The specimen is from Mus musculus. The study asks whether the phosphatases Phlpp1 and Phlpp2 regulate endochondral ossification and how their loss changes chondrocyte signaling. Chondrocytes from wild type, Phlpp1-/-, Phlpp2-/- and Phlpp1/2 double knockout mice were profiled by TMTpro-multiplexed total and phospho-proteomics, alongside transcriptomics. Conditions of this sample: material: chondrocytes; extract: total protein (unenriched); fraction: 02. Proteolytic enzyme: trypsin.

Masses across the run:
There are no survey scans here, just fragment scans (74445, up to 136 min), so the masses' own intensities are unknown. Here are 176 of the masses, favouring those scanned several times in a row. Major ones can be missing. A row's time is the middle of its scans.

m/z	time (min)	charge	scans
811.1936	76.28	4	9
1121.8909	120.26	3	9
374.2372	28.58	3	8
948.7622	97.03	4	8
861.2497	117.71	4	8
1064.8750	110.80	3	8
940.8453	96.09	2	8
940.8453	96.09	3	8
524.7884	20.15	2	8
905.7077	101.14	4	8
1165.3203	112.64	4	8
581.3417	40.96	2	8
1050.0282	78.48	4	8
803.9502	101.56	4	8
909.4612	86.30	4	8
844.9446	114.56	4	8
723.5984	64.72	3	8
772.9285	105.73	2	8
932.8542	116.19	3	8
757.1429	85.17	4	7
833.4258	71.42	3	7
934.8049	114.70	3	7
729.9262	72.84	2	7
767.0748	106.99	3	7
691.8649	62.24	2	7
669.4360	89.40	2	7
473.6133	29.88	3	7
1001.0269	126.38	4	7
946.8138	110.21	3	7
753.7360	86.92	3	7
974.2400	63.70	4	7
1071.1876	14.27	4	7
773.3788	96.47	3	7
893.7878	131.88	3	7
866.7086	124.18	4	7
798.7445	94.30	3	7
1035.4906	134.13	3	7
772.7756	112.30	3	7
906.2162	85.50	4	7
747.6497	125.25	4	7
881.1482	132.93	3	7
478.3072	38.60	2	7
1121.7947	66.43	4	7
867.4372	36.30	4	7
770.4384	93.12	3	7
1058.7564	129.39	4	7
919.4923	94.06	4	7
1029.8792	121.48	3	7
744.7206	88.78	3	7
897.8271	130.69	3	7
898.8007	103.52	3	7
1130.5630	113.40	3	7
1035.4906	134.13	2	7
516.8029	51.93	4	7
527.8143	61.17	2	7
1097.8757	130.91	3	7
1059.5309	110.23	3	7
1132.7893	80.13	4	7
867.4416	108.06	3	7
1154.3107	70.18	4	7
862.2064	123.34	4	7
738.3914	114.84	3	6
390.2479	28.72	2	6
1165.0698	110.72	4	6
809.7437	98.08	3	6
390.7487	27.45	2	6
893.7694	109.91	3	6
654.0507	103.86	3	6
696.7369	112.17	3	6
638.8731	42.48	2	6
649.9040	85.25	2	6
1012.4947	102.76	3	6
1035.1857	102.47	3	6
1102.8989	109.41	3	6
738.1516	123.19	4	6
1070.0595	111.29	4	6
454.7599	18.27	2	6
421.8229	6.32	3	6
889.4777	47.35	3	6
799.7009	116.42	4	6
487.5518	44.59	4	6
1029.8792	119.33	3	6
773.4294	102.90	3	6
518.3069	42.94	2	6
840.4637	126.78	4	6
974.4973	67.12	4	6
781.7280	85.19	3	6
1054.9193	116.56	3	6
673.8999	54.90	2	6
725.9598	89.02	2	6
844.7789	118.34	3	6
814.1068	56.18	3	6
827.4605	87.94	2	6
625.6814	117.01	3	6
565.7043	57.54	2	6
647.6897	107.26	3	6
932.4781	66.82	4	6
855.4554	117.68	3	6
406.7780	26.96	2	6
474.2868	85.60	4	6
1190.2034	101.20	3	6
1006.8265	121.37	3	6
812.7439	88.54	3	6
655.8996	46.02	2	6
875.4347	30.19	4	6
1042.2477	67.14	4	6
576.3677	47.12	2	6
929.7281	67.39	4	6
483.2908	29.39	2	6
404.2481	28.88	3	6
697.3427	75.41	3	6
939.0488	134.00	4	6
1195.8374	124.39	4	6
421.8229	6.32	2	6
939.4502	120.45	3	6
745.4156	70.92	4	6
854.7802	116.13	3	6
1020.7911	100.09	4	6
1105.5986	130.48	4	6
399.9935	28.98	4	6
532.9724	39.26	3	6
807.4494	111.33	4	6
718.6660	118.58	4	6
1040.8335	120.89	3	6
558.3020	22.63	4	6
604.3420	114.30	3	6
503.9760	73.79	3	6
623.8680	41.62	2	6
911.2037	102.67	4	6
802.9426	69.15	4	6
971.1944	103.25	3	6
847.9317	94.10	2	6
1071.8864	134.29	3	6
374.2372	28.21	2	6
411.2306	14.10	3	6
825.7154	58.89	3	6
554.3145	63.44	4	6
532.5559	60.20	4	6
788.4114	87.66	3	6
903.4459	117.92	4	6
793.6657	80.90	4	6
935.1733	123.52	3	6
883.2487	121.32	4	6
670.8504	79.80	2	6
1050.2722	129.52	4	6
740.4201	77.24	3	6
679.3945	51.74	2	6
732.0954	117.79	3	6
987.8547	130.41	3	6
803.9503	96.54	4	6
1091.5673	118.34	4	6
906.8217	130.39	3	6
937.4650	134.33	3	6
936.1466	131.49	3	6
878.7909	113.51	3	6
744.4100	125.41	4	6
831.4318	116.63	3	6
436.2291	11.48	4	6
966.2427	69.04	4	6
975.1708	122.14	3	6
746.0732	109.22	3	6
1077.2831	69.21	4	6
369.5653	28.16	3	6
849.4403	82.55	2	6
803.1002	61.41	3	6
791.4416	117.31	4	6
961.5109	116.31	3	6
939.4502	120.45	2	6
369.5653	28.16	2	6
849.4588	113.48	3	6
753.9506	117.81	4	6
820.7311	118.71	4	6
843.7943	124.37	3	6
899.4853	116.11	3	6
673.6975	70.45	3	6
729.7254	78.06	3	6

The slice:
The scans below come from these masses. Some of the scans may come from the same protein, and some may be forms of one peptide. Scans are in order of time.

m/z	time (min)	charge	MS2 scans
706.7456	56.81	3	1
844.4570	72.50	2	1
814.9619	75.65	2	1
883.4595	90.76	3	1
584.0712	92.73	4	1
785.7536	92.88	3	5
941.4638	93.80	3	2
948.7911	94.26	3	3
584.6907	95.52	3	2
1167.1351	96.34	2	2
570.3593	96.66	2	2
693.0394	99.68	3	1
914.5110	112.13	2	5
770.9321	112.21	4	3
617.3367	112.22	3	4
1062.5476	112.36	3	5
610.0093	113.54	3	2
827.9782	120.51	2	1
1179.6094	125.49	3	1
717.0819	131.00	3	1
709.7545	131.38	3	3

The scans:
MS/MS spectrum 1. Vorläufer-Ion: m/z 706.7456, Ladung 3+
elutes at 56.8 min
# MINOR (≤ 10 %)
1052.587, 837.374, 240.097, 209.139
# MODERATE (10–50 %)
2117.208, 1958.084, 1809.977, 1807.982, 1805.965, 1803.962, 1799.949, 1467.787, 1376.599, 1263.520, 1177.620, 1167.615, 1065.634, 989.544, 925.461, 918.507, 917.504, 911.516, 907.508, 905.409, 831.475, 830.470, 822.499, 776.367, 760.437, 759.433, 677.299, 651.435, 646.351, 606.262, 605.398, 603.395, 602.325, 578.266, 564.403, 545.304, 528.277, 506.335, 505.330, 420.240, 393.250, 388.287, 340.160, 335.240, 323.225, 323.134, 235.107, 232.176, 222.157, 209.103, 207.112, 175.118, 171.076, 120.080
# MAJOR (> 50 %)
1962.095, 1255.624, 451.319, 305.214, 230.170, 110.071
Top hit: (+304.21)-DK(+304.21)VDETGNSLK(+304.21)
Reliability: 90%
Close rivals: -
Ions assigned:
  451.319 y1
  564.403 y2
  651.435 y3
  822.499 y5
  1052.587 y7
  1167.615 y8
  420.240 b1
  1467.787 b8
  305.214 cleaved tag

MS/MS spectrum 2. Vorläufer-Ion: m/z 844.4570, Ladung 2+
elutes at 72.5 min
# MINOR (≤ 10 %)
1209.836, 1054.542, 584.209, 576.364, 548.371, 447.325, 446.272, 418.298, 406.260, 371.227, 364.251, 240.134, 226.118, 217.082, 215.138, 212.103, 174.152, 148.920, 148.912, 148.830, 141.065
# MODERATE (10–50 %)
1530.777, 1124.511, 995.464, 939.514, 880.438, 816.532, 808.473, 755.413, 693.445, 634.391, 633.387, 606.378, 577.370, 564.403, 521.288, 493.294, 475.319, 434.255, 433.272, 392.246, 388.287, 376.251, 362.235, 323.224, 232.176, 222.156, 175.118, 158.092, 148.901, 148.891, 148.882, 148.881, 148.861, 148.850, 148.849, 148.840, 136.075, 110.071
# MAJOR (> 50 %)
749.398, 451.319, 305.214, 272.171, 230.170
Top hit: (+304.21)-SEIDMN(+0.98)EIK(+304.21)
Reliability: 99%
Close rivals: -
Ions assigned:
  451.319 y1
  564.403 y2
  693.445 y3
  808.473 y4
  939.514 y5
  1054.542 y6
  392.246 b1
  521.288 b2
  749.398 b4
  880.438 b5
  995.464 b6
  1124.511 b7
  364.251 a1
  493.294 a2
  606.378 a3
  305.214 cleaved tag

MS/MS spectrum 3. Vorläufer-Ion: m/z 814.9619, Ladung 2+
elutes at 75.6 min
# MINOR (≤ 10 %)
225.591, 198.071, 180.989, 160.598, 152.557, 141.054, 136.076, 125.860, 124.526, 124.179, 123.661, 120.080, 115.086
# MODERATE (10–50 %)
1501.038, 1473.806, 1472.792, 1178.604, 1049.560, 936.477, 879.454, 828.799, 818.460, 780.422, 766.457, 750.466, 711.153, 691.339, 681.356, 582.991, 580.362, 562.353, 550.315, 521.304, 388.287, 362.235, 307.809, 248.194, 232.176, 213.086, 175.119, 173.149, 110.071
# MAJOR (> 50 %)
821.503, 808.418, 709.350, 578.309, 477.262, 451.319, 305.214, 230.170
Top hit: (+304.21)-GDTMVAGLEK(+304.21)
Reliability: 99%
Close rivals: -
Ions assigned:
  451.319 y1
  580.362 y2
  750.466 y4
  821.503 y5
  362.235 b1
  477.262 b2
  578.309 b3
  709.350 b4
  808.418 b5
  879.454 b6
  936.477 b7
  1049.560 b8
  1178.604 b9
  562.353 y2-H2O
  691.339 b4-H2O
  550.315 a3
  681.356 a4
  780.422 a5
  305.214 cleaved tag

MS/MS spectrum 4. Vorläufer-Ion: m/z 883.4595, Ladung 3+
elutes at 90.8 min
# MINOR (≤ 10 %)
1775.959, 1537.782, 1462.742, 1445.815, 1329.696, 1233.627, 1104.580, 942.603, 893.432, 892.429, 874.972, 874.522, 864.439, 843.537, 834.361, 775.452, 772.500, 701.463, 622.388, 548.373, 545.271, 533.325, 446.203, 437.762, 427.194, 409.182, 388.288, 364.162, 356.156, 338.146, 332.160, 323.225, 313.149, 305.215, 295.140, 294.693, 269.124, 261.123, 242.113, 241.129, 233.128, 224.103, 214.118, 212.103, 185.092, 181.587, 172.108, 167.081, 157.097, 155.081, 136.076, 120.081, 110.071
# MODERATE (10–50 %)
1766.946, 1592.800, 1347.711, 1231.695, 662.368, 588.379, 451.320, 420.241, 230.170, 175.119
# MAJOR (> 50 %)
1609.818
Top hit: GGPGSAVSPYPSFNVSSDVAALHK(+304.21)
Reliability: 99%
Close rivals: -
Ions assigned:
  451.320 y1
  588.379 y2
  294.693 y2^2+
  701.463 y3
  772.500 y4
  843.537 y5
  942.603 y6
  1231.695 y9
  1775.959 y14
  212.103 b3
  269.124 b4
  356.156 b5
  427.194 b6
  338.146 b5-H2O
  409.182 b6-H2O
  241.129 a4
  224.103 internal PGS-H2O
  242.113 internal PGS
  313.149 internal PGSA
  332.160 internal PSF
  446.203 internal PSFN
  545.271 internal PSFNV
  110.071 immonium H
  120.081 immonium F
  136.076 immonium Y
  305.215 cleaved tag

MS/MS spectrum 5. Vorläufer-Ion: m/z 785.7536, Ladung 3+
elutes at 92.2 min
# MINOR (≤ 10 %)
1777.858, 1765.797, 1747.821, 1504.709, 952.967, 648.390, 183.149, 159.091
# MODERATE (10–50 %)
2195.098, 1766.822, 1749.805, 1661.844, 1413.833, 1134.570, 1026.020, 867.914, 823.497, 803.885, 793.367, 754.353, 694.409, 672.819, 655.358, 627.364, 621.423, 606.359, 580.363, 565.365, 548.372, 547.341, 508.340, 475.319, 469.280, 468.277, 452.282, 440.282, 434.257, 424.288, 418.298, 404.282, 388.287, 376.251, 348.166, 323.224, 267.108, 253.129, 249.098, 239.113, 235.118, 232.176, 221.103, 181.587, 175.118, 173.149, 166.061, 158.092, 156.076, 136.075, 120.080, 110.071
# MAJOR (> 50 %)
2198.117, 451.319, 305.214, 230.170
Top hit: (+304.21)-FLENQEQEYVQAVK(+304.21) with a sodium ion in place of a proton (+21.982 Da) (unlocalised)
Reliability: 40%
Close rivals: -
Ions assigned:
  451.319 y1
  621.423 y3
  1661.844 y11
  452.282 b1
  565.365 b2
  694.409 b3
  424.288 a1
  120.080 immonium F
  136.075 immonium Y
  305.214 cleaved tag

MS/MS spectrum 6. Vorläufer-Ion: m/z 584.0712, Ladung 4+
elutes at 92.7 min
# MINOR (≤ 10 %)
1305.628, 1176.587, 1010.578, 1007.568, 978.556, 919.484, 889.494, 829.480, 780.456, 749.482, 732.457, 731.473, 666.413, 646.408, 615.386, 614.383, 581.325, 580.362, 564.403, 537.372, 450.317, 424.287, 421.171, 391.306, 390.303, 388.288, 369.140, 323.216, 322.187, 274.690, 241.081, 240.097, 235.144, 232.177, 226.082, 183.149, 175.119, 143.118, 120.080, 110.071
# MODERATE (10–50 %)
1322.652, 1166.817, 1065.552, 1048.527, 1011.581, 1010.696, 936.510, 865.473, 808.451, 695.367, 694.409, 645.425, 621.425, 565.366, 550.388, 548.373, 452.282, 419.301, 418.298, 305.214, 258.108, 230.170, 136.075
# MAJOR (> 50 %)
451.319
Top hit: (+304.21)-FLENQEQEYVQAVK(+304.21)
Reliability: 99%
Close rivals: -
Ions assigned:
  451.319 y1
  550.388 y2
  621.425 y3
  749.482 y4
  452.282 b1
  565.366 b2
  694.409 b3
  808.451 b4
  936.510 b5
  1065.552 b6
  1322.652 b8
  731.473 y4-H2O
  732.457 y4-NH3
  919.484 b5-NH3
  1048.527 b6-NH3
  1176.587 b7-NH3
  1305.628 b8-NH3
  424.287 a1
  537.372 a2
  666.413 a3
  780.456 a4
  240.097 internal QE-H2O
  258.108 internal QE
  421.171 internal QEY
  120.080 immonium F
  136.075 immonium Y
  305.214 cleaved tag

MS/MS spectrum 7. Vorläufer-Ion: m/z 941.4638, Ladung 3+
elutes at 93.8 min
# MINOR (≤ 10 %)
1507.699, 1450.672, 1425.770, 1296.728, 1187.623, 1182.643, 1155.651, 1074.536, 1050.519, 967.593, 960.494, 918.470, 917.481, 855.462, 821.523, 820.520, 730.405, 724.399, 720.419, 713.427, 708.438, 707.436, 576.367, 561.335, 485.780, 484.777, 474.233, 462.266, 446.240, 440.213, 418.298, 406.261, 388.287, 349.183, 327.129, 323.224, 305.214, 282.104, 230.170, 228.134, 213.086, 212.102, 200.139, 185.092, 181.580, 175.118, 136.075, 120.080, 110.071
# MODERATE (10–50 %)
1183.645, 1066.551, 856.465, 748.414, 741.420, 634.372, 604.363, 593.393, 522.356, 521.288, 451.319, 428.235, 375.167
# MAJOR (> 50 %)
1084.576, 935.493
Top hit: (+304.21)-TDLNPDNLQGGDDLDPNYVLSSR
Reliability: 99%
Close rivals: -
Ions assigned:
  175.118 y1
  349.183 y3
  462.266 y4
  561.335 y5
  724.399 y6
  935.493 y8
  1050.519 y9
  1450.672 y13
  1507.699 y14
  406.261 b1
  521.288 b2
  634.372 b3
  748.414 b4
  960.494 b6
  1074.536 b7
  1187.623 b8
  917.481 y8-H2O
  918.470 y8-NH3
  730.405 b4-H2O
  720.419 a4
  327.129 internal NPD
  375.167 internal PNY
  440.213 internal DLNP
  474.233 internal PNYV
  136.075 immonium Y
  305.214 cleaved tag
Probably mixed in: (+304.21)-LGEHNIDVLEGNEQFINAAK(+304.21) (3+, m/z 940.51): y1 451.319, y2 522.356, y3 593.393, b3 604.363, y4 707.436, b4 741.420, y5 820.520, b5 855.462, y6 967.593, b8 1182.643

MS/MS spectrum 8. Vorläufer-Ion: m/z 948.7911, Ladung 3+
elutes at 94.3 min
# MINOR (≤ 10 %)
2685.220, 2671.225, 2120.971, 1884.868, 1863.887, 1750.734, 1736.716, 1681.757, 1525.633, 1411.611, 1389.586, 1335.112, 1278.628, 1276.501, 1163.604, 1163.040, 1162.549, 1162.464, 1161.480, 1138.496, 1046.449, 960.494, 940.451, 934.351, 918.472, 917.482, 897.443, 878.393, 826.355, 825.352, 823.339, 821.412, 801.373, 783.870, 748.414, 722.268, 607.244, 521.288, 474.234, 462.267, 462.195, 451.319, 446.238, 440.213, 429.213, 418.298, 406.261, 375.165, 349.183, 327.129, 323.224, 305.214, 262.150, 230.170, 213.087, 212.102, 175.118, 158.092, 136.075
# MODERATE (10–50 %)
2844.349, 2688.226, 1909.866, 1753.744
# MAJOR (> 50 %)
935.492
Compared with scan 7, the neutral mass is about 21.98 Da heavier. The peaks in common include scan 7's b1, b2, b4, b6, y1, y3, y4 and y8.
Top hit: (+304.21)-TDLNPDNLQGGDDLDPNYVLSSR + a sodium ion in place of a proton (+21.982 Da) (site open)
Reliability: 90%
Close rivals: -
Ions assigned:
  175.118 y1
  262.150 y2
  349.183 y3
  462.267 y4
  935.492 y8
  1163.604 y10
  1278.628 y11
  1884.868 y17
  1162.549 y21^2+
  406.261 b1
  521.288 b2
  748.414 b4
  960.494 b6
  1681.757 b13
  1909.866 b15
  2120.971 b17
  158.092 y1-NH3
  821.412 y7-NH3
  917.482 y8-H2O
  918.472 y8-NH3
  2844.349 precursor
  212.102 internal NP
  213.087 internal PD
  327.129 internal NPD
  375.165 internal PNY
  440.213 internal DLNP
  474.234 internal PNYV
  136.075 immonium Y
  305.214 cleaved tag

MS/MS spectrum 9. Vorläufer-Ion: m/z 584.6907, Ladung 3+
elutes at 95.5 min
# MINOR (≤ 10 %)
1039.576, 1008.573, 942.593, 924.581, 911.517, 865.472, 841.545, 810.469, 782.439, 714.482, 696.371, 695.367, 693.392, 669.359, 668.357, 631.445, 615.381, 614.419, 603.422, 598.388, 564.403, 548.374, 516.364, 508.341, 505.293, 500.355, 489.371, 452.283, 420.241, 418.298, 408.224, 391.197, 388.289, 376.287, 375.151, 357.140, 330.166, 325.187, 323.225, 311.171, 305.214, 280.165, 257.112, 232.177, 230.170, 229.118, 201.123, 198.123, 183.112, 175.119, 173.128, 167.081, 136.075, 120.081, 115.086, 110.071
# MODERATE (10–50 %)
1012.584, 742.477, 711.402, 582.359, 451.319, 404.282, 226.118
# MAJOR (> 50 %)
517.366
Top hit: (+304.21)-VIPQVTVEMK(+304.21)
Reliability: 99%
Close rivals: -
Ions assigned:
  451.319 y1
  582.359 y2
  711.402 y3
  810.469 y4
  911.517 y5
  404.282 b1
  517.366 b2
  614.419 b3
  742.477 b4
  841.545 b5
  942.593 b6
  693.392 y3-H2O
  924.581 b6-H2O
  376.287 a1
  489.371 a2
  714.482 a4
  173.128 internal VT-CO
  183.112 internal VT-H2O
  198.123 internal PQ-CO
  201.123 internal VT
  226.118 internal PQ
  229.118 internal VE
  325.187 internal PQV
  330.166 internal TVE
  305.214 cleaved tag

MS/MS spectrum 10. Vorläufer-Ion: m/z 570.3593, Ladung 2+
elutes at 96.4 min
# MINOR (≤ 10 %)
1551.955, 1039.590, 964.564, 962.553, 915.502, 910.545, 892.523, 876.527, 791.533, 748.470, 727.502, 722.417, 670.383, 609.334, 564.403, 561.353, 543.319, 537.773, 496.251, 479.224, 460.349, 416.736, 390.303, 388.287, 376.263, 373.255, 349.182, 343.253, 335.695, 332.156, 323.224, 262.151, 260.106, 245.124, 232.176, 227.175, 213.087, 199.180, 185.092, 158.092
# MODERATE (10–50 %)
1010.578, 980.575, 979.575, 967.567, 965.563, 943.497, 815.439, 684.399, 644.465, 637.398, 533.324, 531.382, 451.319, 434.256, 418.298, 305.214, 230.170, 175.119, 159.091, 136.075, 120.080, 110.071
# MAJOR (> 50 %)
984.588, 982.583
Top hit: (+304.21)-ILIFSSR
Reliability: 99%
Close rivals: -
Ions assigned:
  175.119 y1
  262.151 y2
  349.182 y3
  496.251 y4
  609.334 y5
  722.417 y6
  418.298 b1
  531.382 b2
  644.465 b3
  791.533 b4
  158.092 y1-NH3
  245.124 y2-NH3
  332.156 y3-NH3
  479.224 y4-NH3
  390.303 a1
  561.353 precursor-H2O^2+
  120.080 immonium F
  305.214 cleaved tag

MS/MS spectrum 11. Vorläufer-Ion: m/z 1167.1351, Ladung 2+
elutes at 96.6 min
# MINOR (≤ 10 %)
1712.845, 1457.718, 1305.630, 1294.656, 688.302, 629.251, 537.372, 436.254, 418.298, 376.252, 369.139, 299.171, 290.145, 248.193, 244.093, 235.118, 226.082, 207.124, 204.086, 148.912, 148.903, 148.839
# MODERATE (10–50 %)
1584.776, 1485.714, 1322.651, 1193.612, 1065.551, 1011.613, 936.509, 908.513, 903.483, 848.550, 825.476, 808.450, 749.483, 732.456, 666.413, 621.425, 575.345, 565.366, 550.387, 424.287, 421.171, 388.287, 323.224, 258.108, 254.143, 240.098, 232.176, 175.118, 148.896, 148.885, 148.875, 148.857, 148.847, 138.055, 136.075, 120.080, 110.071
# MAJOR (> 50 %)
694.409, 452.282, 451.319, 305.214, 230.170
The same neutral mass as scan 6, in a different charge state, but 4 min later. Recurring here: that scan's b4, b5, b6, b8, y1, y2, y3 and y4.
Top hit: (+304.21)-FLENQEQEYVQAVK(+304.21)
Reliability: 99%
Close rivals: -
Ions assigned:
  451.319 y1
  550.387 y2
  621.425 y3
  749.483 y4
  848.550 y5
  1011.613 y6
  452.282 b1
  565.366 b2
  694.409 b3
  808.450 b4
  936.509 b5
  1065.551 b6
  1193.612 b7
  1322.651 b8
  1485.714 b9
  1584.776 b10
  1712.845 b11
  732.456 y4-NH3
  1305.630 b8-NH3
  424.287 a1
  537.372 a2
  666.413 a3
  908.513 a5
  1294.656 a8
  1457.718 a9
  226.082 internal EN-H2O
  240.098 internal QE-H2O
  244.093 internal EN
  258.108 internal QE
  299.171 internal VQA
  421.171 internal QEY
  120.080 immonium F
  136.075 immonium Y
  305.214 cleaved tag

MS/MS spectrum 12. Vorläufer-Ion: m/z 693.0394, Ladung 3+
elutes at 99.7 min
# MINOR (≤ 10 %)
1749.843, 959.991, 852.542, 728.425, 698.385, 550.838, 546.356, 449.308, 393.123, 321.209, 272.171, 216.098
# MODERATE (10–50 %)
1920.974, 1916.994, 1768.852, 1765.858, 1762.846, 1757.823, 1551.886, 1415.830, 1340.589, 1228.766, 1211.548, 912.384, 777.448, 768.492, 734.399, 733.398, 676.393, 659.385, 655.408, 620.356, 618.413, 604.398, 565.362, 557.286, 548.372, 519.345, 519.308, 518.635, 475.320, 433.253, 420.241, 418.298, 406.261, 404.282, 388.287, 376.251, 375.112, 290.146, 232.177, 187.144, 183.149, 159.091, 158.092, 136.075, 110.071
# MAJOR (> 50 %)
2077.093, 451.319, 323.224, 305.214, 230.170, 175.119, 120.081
Top hit: (+304.21)-K(+304.21)EWLTNFMEDR
Reliability: 90%
Close rivals: -
Ions assigned:
  175.119 y1
  290.146 y2
  912.384 y7
  1211.548 y9
  1340.589 y10
  158.092 y1-NH3
  2077.093 precursor
  120.081 immonium F
  159.091 immonium W
  305.214 cleaved tag

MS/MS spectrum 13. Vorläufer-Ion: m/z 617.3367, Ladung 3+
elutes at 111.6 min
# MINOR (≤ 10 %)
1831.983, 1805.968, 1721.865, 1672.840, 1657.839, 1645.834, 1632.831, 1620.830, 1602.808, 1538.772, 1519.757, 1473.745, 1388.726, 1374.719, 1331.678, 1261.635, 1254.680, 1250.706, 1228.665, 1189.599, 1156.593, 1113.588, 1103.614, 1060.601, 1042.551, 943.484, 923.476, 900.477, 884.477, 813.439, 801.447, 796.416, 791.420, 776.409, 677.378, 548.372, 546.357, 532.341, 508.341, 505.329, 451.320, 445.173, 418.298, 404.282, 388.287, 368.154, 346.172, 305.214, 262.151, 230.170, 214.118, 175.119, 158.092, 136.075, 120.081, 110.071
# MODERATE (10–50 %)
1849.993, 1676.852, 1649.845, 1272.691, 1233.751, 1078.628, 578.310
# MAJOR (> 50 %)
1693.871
Top hit: unassigned

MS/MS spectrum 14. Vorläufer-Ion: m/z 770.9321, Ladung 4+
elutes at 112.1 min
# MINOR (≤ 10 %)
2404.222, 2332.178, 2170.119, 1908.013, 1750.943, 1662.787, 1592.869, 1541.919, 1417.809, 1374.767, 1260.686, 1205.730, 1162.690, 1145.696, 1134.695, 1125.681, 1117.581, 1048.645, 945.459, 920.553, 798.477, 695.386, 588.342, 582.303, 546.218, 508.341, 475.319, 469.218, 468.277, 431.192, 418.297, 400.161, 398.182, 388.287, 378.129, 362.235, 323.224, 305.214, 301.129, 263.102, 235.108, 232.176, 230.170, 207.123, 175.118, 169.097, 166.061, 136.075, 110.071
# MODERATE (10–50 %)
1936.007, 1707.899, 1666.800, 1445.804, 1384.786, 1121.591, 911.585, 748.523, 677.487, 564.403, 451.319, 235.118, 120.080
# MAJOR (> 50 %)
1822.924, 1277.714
Top hit: (+304.21)-GSRPLLSFDPAFDDLPHYALLK(+304.21)
Reliability: 99%
Close rivals: -
Ions assigned:
  451.319 y1
  564.403 y2
  677.487 y3
  748.523 y4
  911.585 y5
  1048.645 y6
  1145.696 y7
  362.235 b1
  1162.690 b8
  1277.714 b9
  1374.767 b10
  1445.804 b11
  1592.869 b12
  1707.899 b13
  1822.924 b14
  1936.007 b15
  2170.119 b17
  2404.222 b19
  588.342 b3-NH3
  798.477 b5-NH3
  1260.686 b9-NH3
  1134.695 a8
  1417.809 a11
  1908.013 a15
  169.097 internal PA
  207.123 internal PH-CO
  235.108 internal SF
  235.118 internal PH
  263.102 internal FD
  301.129 internal HY
  378.129 internal FDD
  398.182 internal PHY
  431.192 internal FDPA
  469.218 internal PHYA
  546.218 internal PAFDD
  582.303 internal PHYAL
  695.386 internal PHYALL
  110.071 immonium H
  120.080 immonium F
  136.075 immonium Y
  305.214 cleaved tag

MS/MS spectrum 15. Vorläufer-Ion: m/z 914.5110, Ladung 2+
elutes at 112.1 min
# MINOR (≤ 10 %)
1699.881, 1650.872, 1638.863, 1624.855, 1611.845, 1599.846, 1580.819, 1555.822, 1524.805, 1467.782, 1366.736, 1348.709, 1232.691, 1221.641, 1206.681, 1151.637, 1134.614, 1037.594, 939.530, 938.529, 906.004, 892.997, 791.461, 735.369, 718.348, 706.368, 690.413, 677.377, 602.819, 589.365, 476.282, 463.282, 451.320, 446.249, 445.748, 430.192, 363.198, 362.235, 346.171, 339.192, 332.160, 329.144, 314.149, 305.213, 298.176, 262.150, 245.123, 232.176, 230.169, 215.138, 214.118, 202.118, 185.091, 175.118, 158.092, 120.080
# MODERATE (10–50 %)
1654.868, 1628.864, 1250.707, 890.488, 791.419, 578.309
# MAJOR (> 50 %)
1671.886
Top hit: (+304.21)-GTDVNVFTTILTSR
Reliability: 99%
Close rivals: -
Ions assigned:
  175.118 y1
  262.150 y2
  363.198 y3
  476.282 y4
  589.365 y5
  690.413 y6
  791.461 y7
  938.529 y8
  1037.594 y9
  1151.637 y10
  1250.707 y11
  362.235 b1
  463.282 b2
  578.309 b3
  677.377 b4
  791.419 b5
  890.488 b6
  158.092 y1-NH3
  245.123 y2-NH3
  346.171 y3-NH3
  1134.614 y10-NH3
  1232.691 y11-H2O
  1348.709 y12-NH3
  1221.641 b9-H2O
  329.144 internal DVN
  430.192 internal TDVN
  120.080 immonium F
  305.213 cleaved tag

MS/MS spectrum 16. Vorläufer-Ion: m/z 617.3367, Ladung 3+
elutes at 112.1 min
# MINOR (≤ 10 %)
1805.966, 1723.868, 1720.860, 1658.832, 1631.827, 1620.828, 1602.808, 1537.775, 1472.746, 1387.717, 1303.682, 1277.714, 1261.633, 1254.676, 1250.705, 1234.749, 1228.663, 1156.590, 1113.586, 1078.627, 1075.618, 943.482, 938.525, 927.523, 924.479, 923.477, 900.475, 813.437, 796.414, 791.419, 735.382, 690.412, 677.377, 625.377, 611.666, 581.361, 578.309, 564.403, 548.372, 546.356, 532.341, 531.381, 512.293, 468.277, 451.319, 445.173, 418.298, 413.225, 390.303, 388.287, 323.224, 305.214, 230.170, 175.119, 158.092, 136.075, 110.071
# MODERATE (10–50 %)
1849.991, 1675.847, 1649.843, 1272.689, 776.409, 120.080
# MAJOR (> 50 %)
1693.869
Top hit: no peptide assigned

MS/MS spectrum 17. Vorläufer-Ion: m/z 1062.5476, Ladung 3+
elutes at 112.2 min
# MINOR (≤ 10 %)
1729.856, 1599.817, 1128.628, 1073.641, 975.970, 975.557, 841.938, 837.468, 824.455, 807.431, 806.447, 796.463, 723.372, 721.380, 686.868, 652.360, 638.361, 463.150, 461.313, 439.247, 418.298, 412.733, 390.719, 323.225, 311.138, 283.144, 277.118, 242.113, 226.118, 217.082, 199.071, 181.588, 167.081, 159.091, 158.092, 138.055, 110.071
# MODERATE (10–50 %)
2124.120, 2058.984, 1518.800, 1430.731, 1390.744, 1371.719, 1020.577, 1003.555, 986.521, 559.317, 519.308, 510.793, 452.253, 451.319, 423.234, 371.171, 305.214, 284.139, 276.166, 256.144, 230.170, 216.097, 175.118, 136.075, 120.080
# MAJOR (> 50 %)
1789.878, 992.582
Top hit: no confident match

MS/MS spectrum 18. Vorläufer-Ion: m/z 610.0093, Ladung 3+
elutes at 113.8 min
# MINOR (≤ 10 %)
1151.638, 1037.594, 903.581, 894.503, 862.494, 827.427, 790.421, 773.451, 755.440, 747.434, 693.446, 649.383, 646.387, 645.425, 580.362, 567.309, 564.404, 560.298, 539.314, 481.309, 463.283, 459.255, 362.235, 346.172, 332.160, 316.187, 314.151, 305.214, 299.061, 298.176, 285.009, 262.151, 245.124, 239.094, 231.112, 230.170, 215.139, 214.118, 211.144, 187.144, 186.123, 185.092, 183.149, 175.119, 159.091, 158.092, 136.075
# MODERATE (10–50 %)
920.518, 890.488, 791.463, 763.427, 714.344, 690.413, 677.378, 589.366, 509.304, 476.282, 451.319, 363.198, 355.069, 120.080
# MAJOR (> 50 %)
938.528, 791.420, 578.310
The same neutral mass as scan 15, at another charge, but 2 min later. The peaks in common include that scan's y3, y4, y5, y6, y7, y8, y9 and y10.
Top hit: (+304.21)-GTDVNVFTTILTSR
Reliability: 99%
Close rivals: -
Ions assigned:
  175.119 y1
  262.151 y2
  363.198 y3
  476.282 y4
  589.366 y5
  690.413 y6
  791.463 y7
  938.528 y8
  1037.594 y9
  1151.638 y10
  362.235 b1
  463.283 b2
  578.310 b3
  677.378 b4
  791.420 b5
  890.488 b6
  158.092 y1-NH3
  245.124 y2-NH3
  346.172 y3-NH3
  459.255 y4-NH3
  773.451 y7-H2O
  920.518 y8-H2O
  560.298 b3-H2O
  649.383 a4
  763.427 a5
  862.494 a6
  186.123 internal VN-CO
  187.144 internal TI-CO
  214.118 internal VN
  215.139 internal TI
  298.176 internal TTI-H2O
  316.187 internal TTI
  120.080 immonium F
  305.214 cleaved tag

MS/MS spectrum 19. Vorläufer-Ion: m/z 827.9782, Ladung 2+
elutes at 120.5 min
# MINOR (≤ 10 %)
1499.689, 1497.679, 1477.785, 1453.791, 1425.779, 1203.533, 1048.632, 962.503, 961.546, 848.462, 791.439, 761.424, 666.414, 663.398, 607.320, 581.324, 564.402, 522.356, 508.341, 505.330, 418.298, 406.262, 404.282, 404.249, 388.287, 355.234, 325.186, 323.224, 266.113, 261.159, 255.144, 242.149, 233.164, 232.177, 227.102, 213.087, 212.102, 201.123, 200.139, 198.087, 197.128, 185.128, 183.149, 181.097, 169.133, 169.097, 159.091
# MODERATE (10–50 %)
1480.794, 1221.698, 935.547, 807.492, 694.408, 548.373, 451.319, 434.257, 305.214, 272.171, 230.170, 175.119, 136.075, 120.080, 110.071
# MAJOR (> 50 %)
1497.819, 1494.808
Top hit: (+304.21)-EFLIQIFSTPR
Reliability: 99%
Close rivals: -
Ions assigned:
  175.119 y1
  272.171 y2
  607.320 y5
  848.462 y7
  961.546 y8
  1221.698 y10
  434.257 b1
  581.324 b2
  694.408 b3
  807.492 b4
  935.547 b5
  1048.632 b6
  255.144 y2-NH3
  406.262 a1
  666.414 a3
  355.234 internal LIQ
  120.080 immonium F
  305.214 cleaved tag

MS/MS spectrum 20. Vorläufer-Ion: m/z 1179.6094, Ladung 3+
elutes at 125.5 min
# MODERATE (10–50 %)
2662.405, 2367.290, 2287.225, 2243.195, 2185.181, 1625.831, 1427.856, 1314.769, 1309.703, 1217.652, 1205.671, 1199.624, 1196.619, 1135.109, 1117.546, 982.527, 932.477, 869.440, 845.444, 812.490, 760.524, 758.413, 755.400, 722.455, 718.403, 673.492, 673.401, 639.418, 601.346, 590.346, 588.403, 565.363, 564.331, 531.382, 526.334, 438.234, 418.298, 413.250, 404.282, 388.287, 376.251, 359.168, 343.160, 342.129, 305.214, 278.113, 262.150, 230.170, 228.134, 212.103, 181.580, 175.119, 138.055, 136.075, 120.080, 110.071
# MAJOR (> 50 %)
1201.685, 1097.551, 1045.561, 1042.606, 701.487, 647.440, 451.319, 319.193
Top hit: (+304.21)-LLGLPEDYLYGQ(+0.98)STSYLTYNDFINK(+304.21)
Reliability: 50%
Close rivals: (+304.21)-LLGLPEDYLYGQSTSYLTYNDFINK(+304.21) with an M+1 precursor (confidence 35%); (+304.21)-LLGLPEDYLYGQSTSYLTYN(+0.98)DFINK(+304.21) (confidence 5%)
The extra dalton could be deamidation or an isotope peak.
Ions assigned, taking the likeliest candidate:
  451.319 y1
  565.363 y2
  1217.652 y7
  418.298 b1
  531.382 b2
  588.403 b3
  701.487 b4
  1042.606 b7
  1205.671 b8
  673.492 a4
  342.129 internal PED
  120.080 immonium F
  136.075 immonium Y
  305.214 cleaved tag

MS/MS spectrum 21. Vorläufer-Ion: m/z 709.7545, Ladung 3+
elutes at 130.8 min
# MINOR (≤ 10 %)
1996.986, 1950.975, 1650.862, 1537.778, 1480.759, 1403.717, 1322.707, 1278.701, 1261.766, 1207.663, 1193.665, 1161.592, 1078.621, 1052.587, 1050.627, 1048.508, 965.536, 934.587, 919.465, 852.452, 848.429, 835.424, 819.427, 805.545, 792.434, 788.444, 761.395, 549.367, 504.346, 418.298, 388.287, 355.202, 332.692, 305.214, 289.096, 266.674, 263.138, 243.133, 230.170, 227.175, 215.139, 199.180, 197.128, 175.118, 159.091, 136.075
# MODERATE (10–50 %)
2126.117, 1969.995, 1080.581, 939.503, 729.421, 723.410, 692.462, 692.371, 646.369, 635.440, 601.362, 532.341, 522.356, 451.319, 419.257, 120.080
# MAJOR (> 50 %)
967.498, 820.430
Top hit: (+304.21)-NIC(+57.02)QFLIEIGLAK(+304.21)
Reliability: 99%
Close rivals: -
Ions assigned:
  451.319 y1
  522.356 y2
  635.440 y3
  692.462 y4
  805.545 y5
  934.587 y6
  419.257 b1
  532.341 b2
  692.371 b3
  820.430 b4
  967.498 b5
  1080.581 b6
  1193.665 b7
  1322.707 b8
  504.346 a2
  792.434 a4
  939.503 a5
  1052.587 a6
  199.180 internal LI-CO
  215.139 internal IE-CO
  227.175 internal LI
  243.133 internal IE
  289.096 internal C(+57.02)Q
  120.080 immonium F
  305.214 cleaved tag
Probably mixed in: (+304.21)-RFDEILEASDGIMVAR (3+, m/z 709.38): y1 175.118, y6 646.369, b3 723.410, y7 761.395, y8 848.429, b4 852.452, y9 919.465, b5 965.536, y10 1048.508, b6 1078.621, y11 1161.592, b7 1207.663, b8 1278.701, y13 1403.717, b10 1480.759, b11 1537.778, b12 1650.862

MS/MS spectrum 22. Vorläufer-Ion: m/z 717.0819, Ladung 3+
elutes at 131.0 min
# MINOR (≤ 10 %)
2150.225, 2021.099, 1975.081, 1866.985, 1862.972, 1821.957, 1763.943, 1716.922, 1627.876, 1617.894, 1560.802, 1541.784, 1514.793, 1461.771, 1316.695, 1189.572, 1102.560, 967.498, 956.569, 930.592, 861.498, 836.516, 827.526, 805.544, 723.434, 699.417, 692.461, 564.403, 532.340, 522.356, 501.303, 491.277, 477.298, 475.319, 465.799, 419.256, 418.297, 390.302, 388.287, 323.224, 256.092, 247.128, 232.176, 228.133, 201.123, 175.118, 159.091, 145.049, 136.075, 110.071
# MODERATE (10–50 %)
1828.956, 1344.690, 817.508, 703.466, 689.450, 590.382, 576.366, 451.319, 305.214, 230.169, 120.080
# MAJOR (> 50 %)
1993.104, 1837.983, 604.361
Top hit: (+304.21)-NIC(+57.02)QFLIEIGLAK(+304.21) plus a sodium ion in place of a proton (+21.982 Da), site not determined
Reliability: 40%
Close rivals: -
Ions assigned:
  451.319 y1
  522.356 y2
  692.461 y4
  805.544 y5
  956.569 y6
  1617.894 y11
  419.256 b1
  532.340 b2
  967.498 b5
  1344.690 b8
  1514.793 b10
  1627.876 b11
  1316.695 a8
  120.080 immonium F
  305.214 cleaved tag

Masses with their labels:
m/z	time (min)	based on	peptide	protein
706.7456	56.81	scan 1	(+304.21)-DK(+304.21)VDETGNSLK(+304.21)	Top2a
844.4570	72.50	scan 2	(+304.21)-SEIDMN(+0.98)EIK(+304.21)	Anxa1
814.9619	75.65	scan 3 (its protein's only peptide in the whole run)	(+304.21)-GDTMVAGLEK(+304.21)	Grn (rests on one peptide)
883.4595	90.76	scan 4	GGPGSAVSPYPSFNVSSDVAALHK(+304.21)	Anxa1
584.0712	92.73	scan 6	(+304.21)-FLENQEQEYVQAVK(+304.21)	Anxa1
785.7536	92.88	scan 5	(+304.21)-FLENQEQEYVQAVK(+304.21) + a sodium ion in place of a proton (+21.982 Da) (site open) (only a guess)	Anxa1, if the peptide is right
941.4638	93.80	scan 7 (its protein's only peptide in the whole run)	(+304.21)-TDLNPDNLQGGDDLDPNYVLSSR	Ckb (rests on one peptide)
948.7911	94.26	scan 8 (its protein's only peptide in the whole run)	(+304.21)-TDLNPDNLQGGDDLDPNYVLSSR and a sodium ion in place of a proton (+21.982 Da), position not fixed by the fragments	Ckb (rests on one peptide)
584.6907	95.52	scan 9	(+304.21)-VIPQVTVEMK(+304.21)	Top2a
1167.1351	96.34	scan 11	(+304.21)-FLENQEQEYVQAVK(+304.21)	Anxa1
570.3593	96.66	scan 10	(+304.21)-ILIFSSR	Brix1
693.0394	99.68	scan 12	(+304.21)-K(+304.21)EWLTNFMEDR	Top2a (or a close relative)
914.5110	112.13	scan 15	(+304.21)-GTDVNVFTTILTSR	Anxa1
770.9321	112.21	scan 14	(+304.21)-GSRPLLSFDPAFDDLPHYALLK(+304.21)	Brix1
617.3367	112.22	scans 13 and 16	unassigned	-
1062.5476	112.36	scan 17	unassigned	-
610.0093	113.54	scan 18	(+304.21)-GTDVNVFTTILTSR	Anxa1
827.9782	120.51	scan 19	(+304.21)-EFLIQIFSTPR	Brix1
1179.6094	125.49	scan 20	(+304.21)-LLGLPEDYLYGQ(+0.98)STSYLTYNDFINK(+304.21) (uncertain)	Top2a
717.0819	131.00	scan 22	(+304.21)-NIC(+57.02)QFLIEIGLAK(+304.21), carrying a sodium ion in place of a proton (+21.982 Da) at an undetermined site (only a guess)	Eif1, if the peptide is right
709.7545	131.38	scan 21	(+304.21)-NIC(+57.02)QFLIEIGLAK(+304.21)	Eif1

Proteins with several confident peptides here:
- Scans 1, 9, 12 and 20: 4 peptides of DNA topoisomerase 2-alpha (Top2a, Q01320). These scans cover residues 276-286, 661-671, 676-700 and 1217-1226 of its 1528 residues. 1 of the peptides could also come from a close relative.
- Scans 2, 4, 6, 11, 15 and 18: 4 peptides of Annexin A1 (Anxa1, P10107). These scans cover residues 13-26, 30-53, 215-228 and 304-312 of its 346 residues. Scan 5 may belong here too.
- Scans 10, 14 and 19: 3 peptides of Ribosome biogenesis protein BRX1 homolog (Brix1, Q9DCA5). These scans cover residues 62-68 and 161-193 of its 353 residues.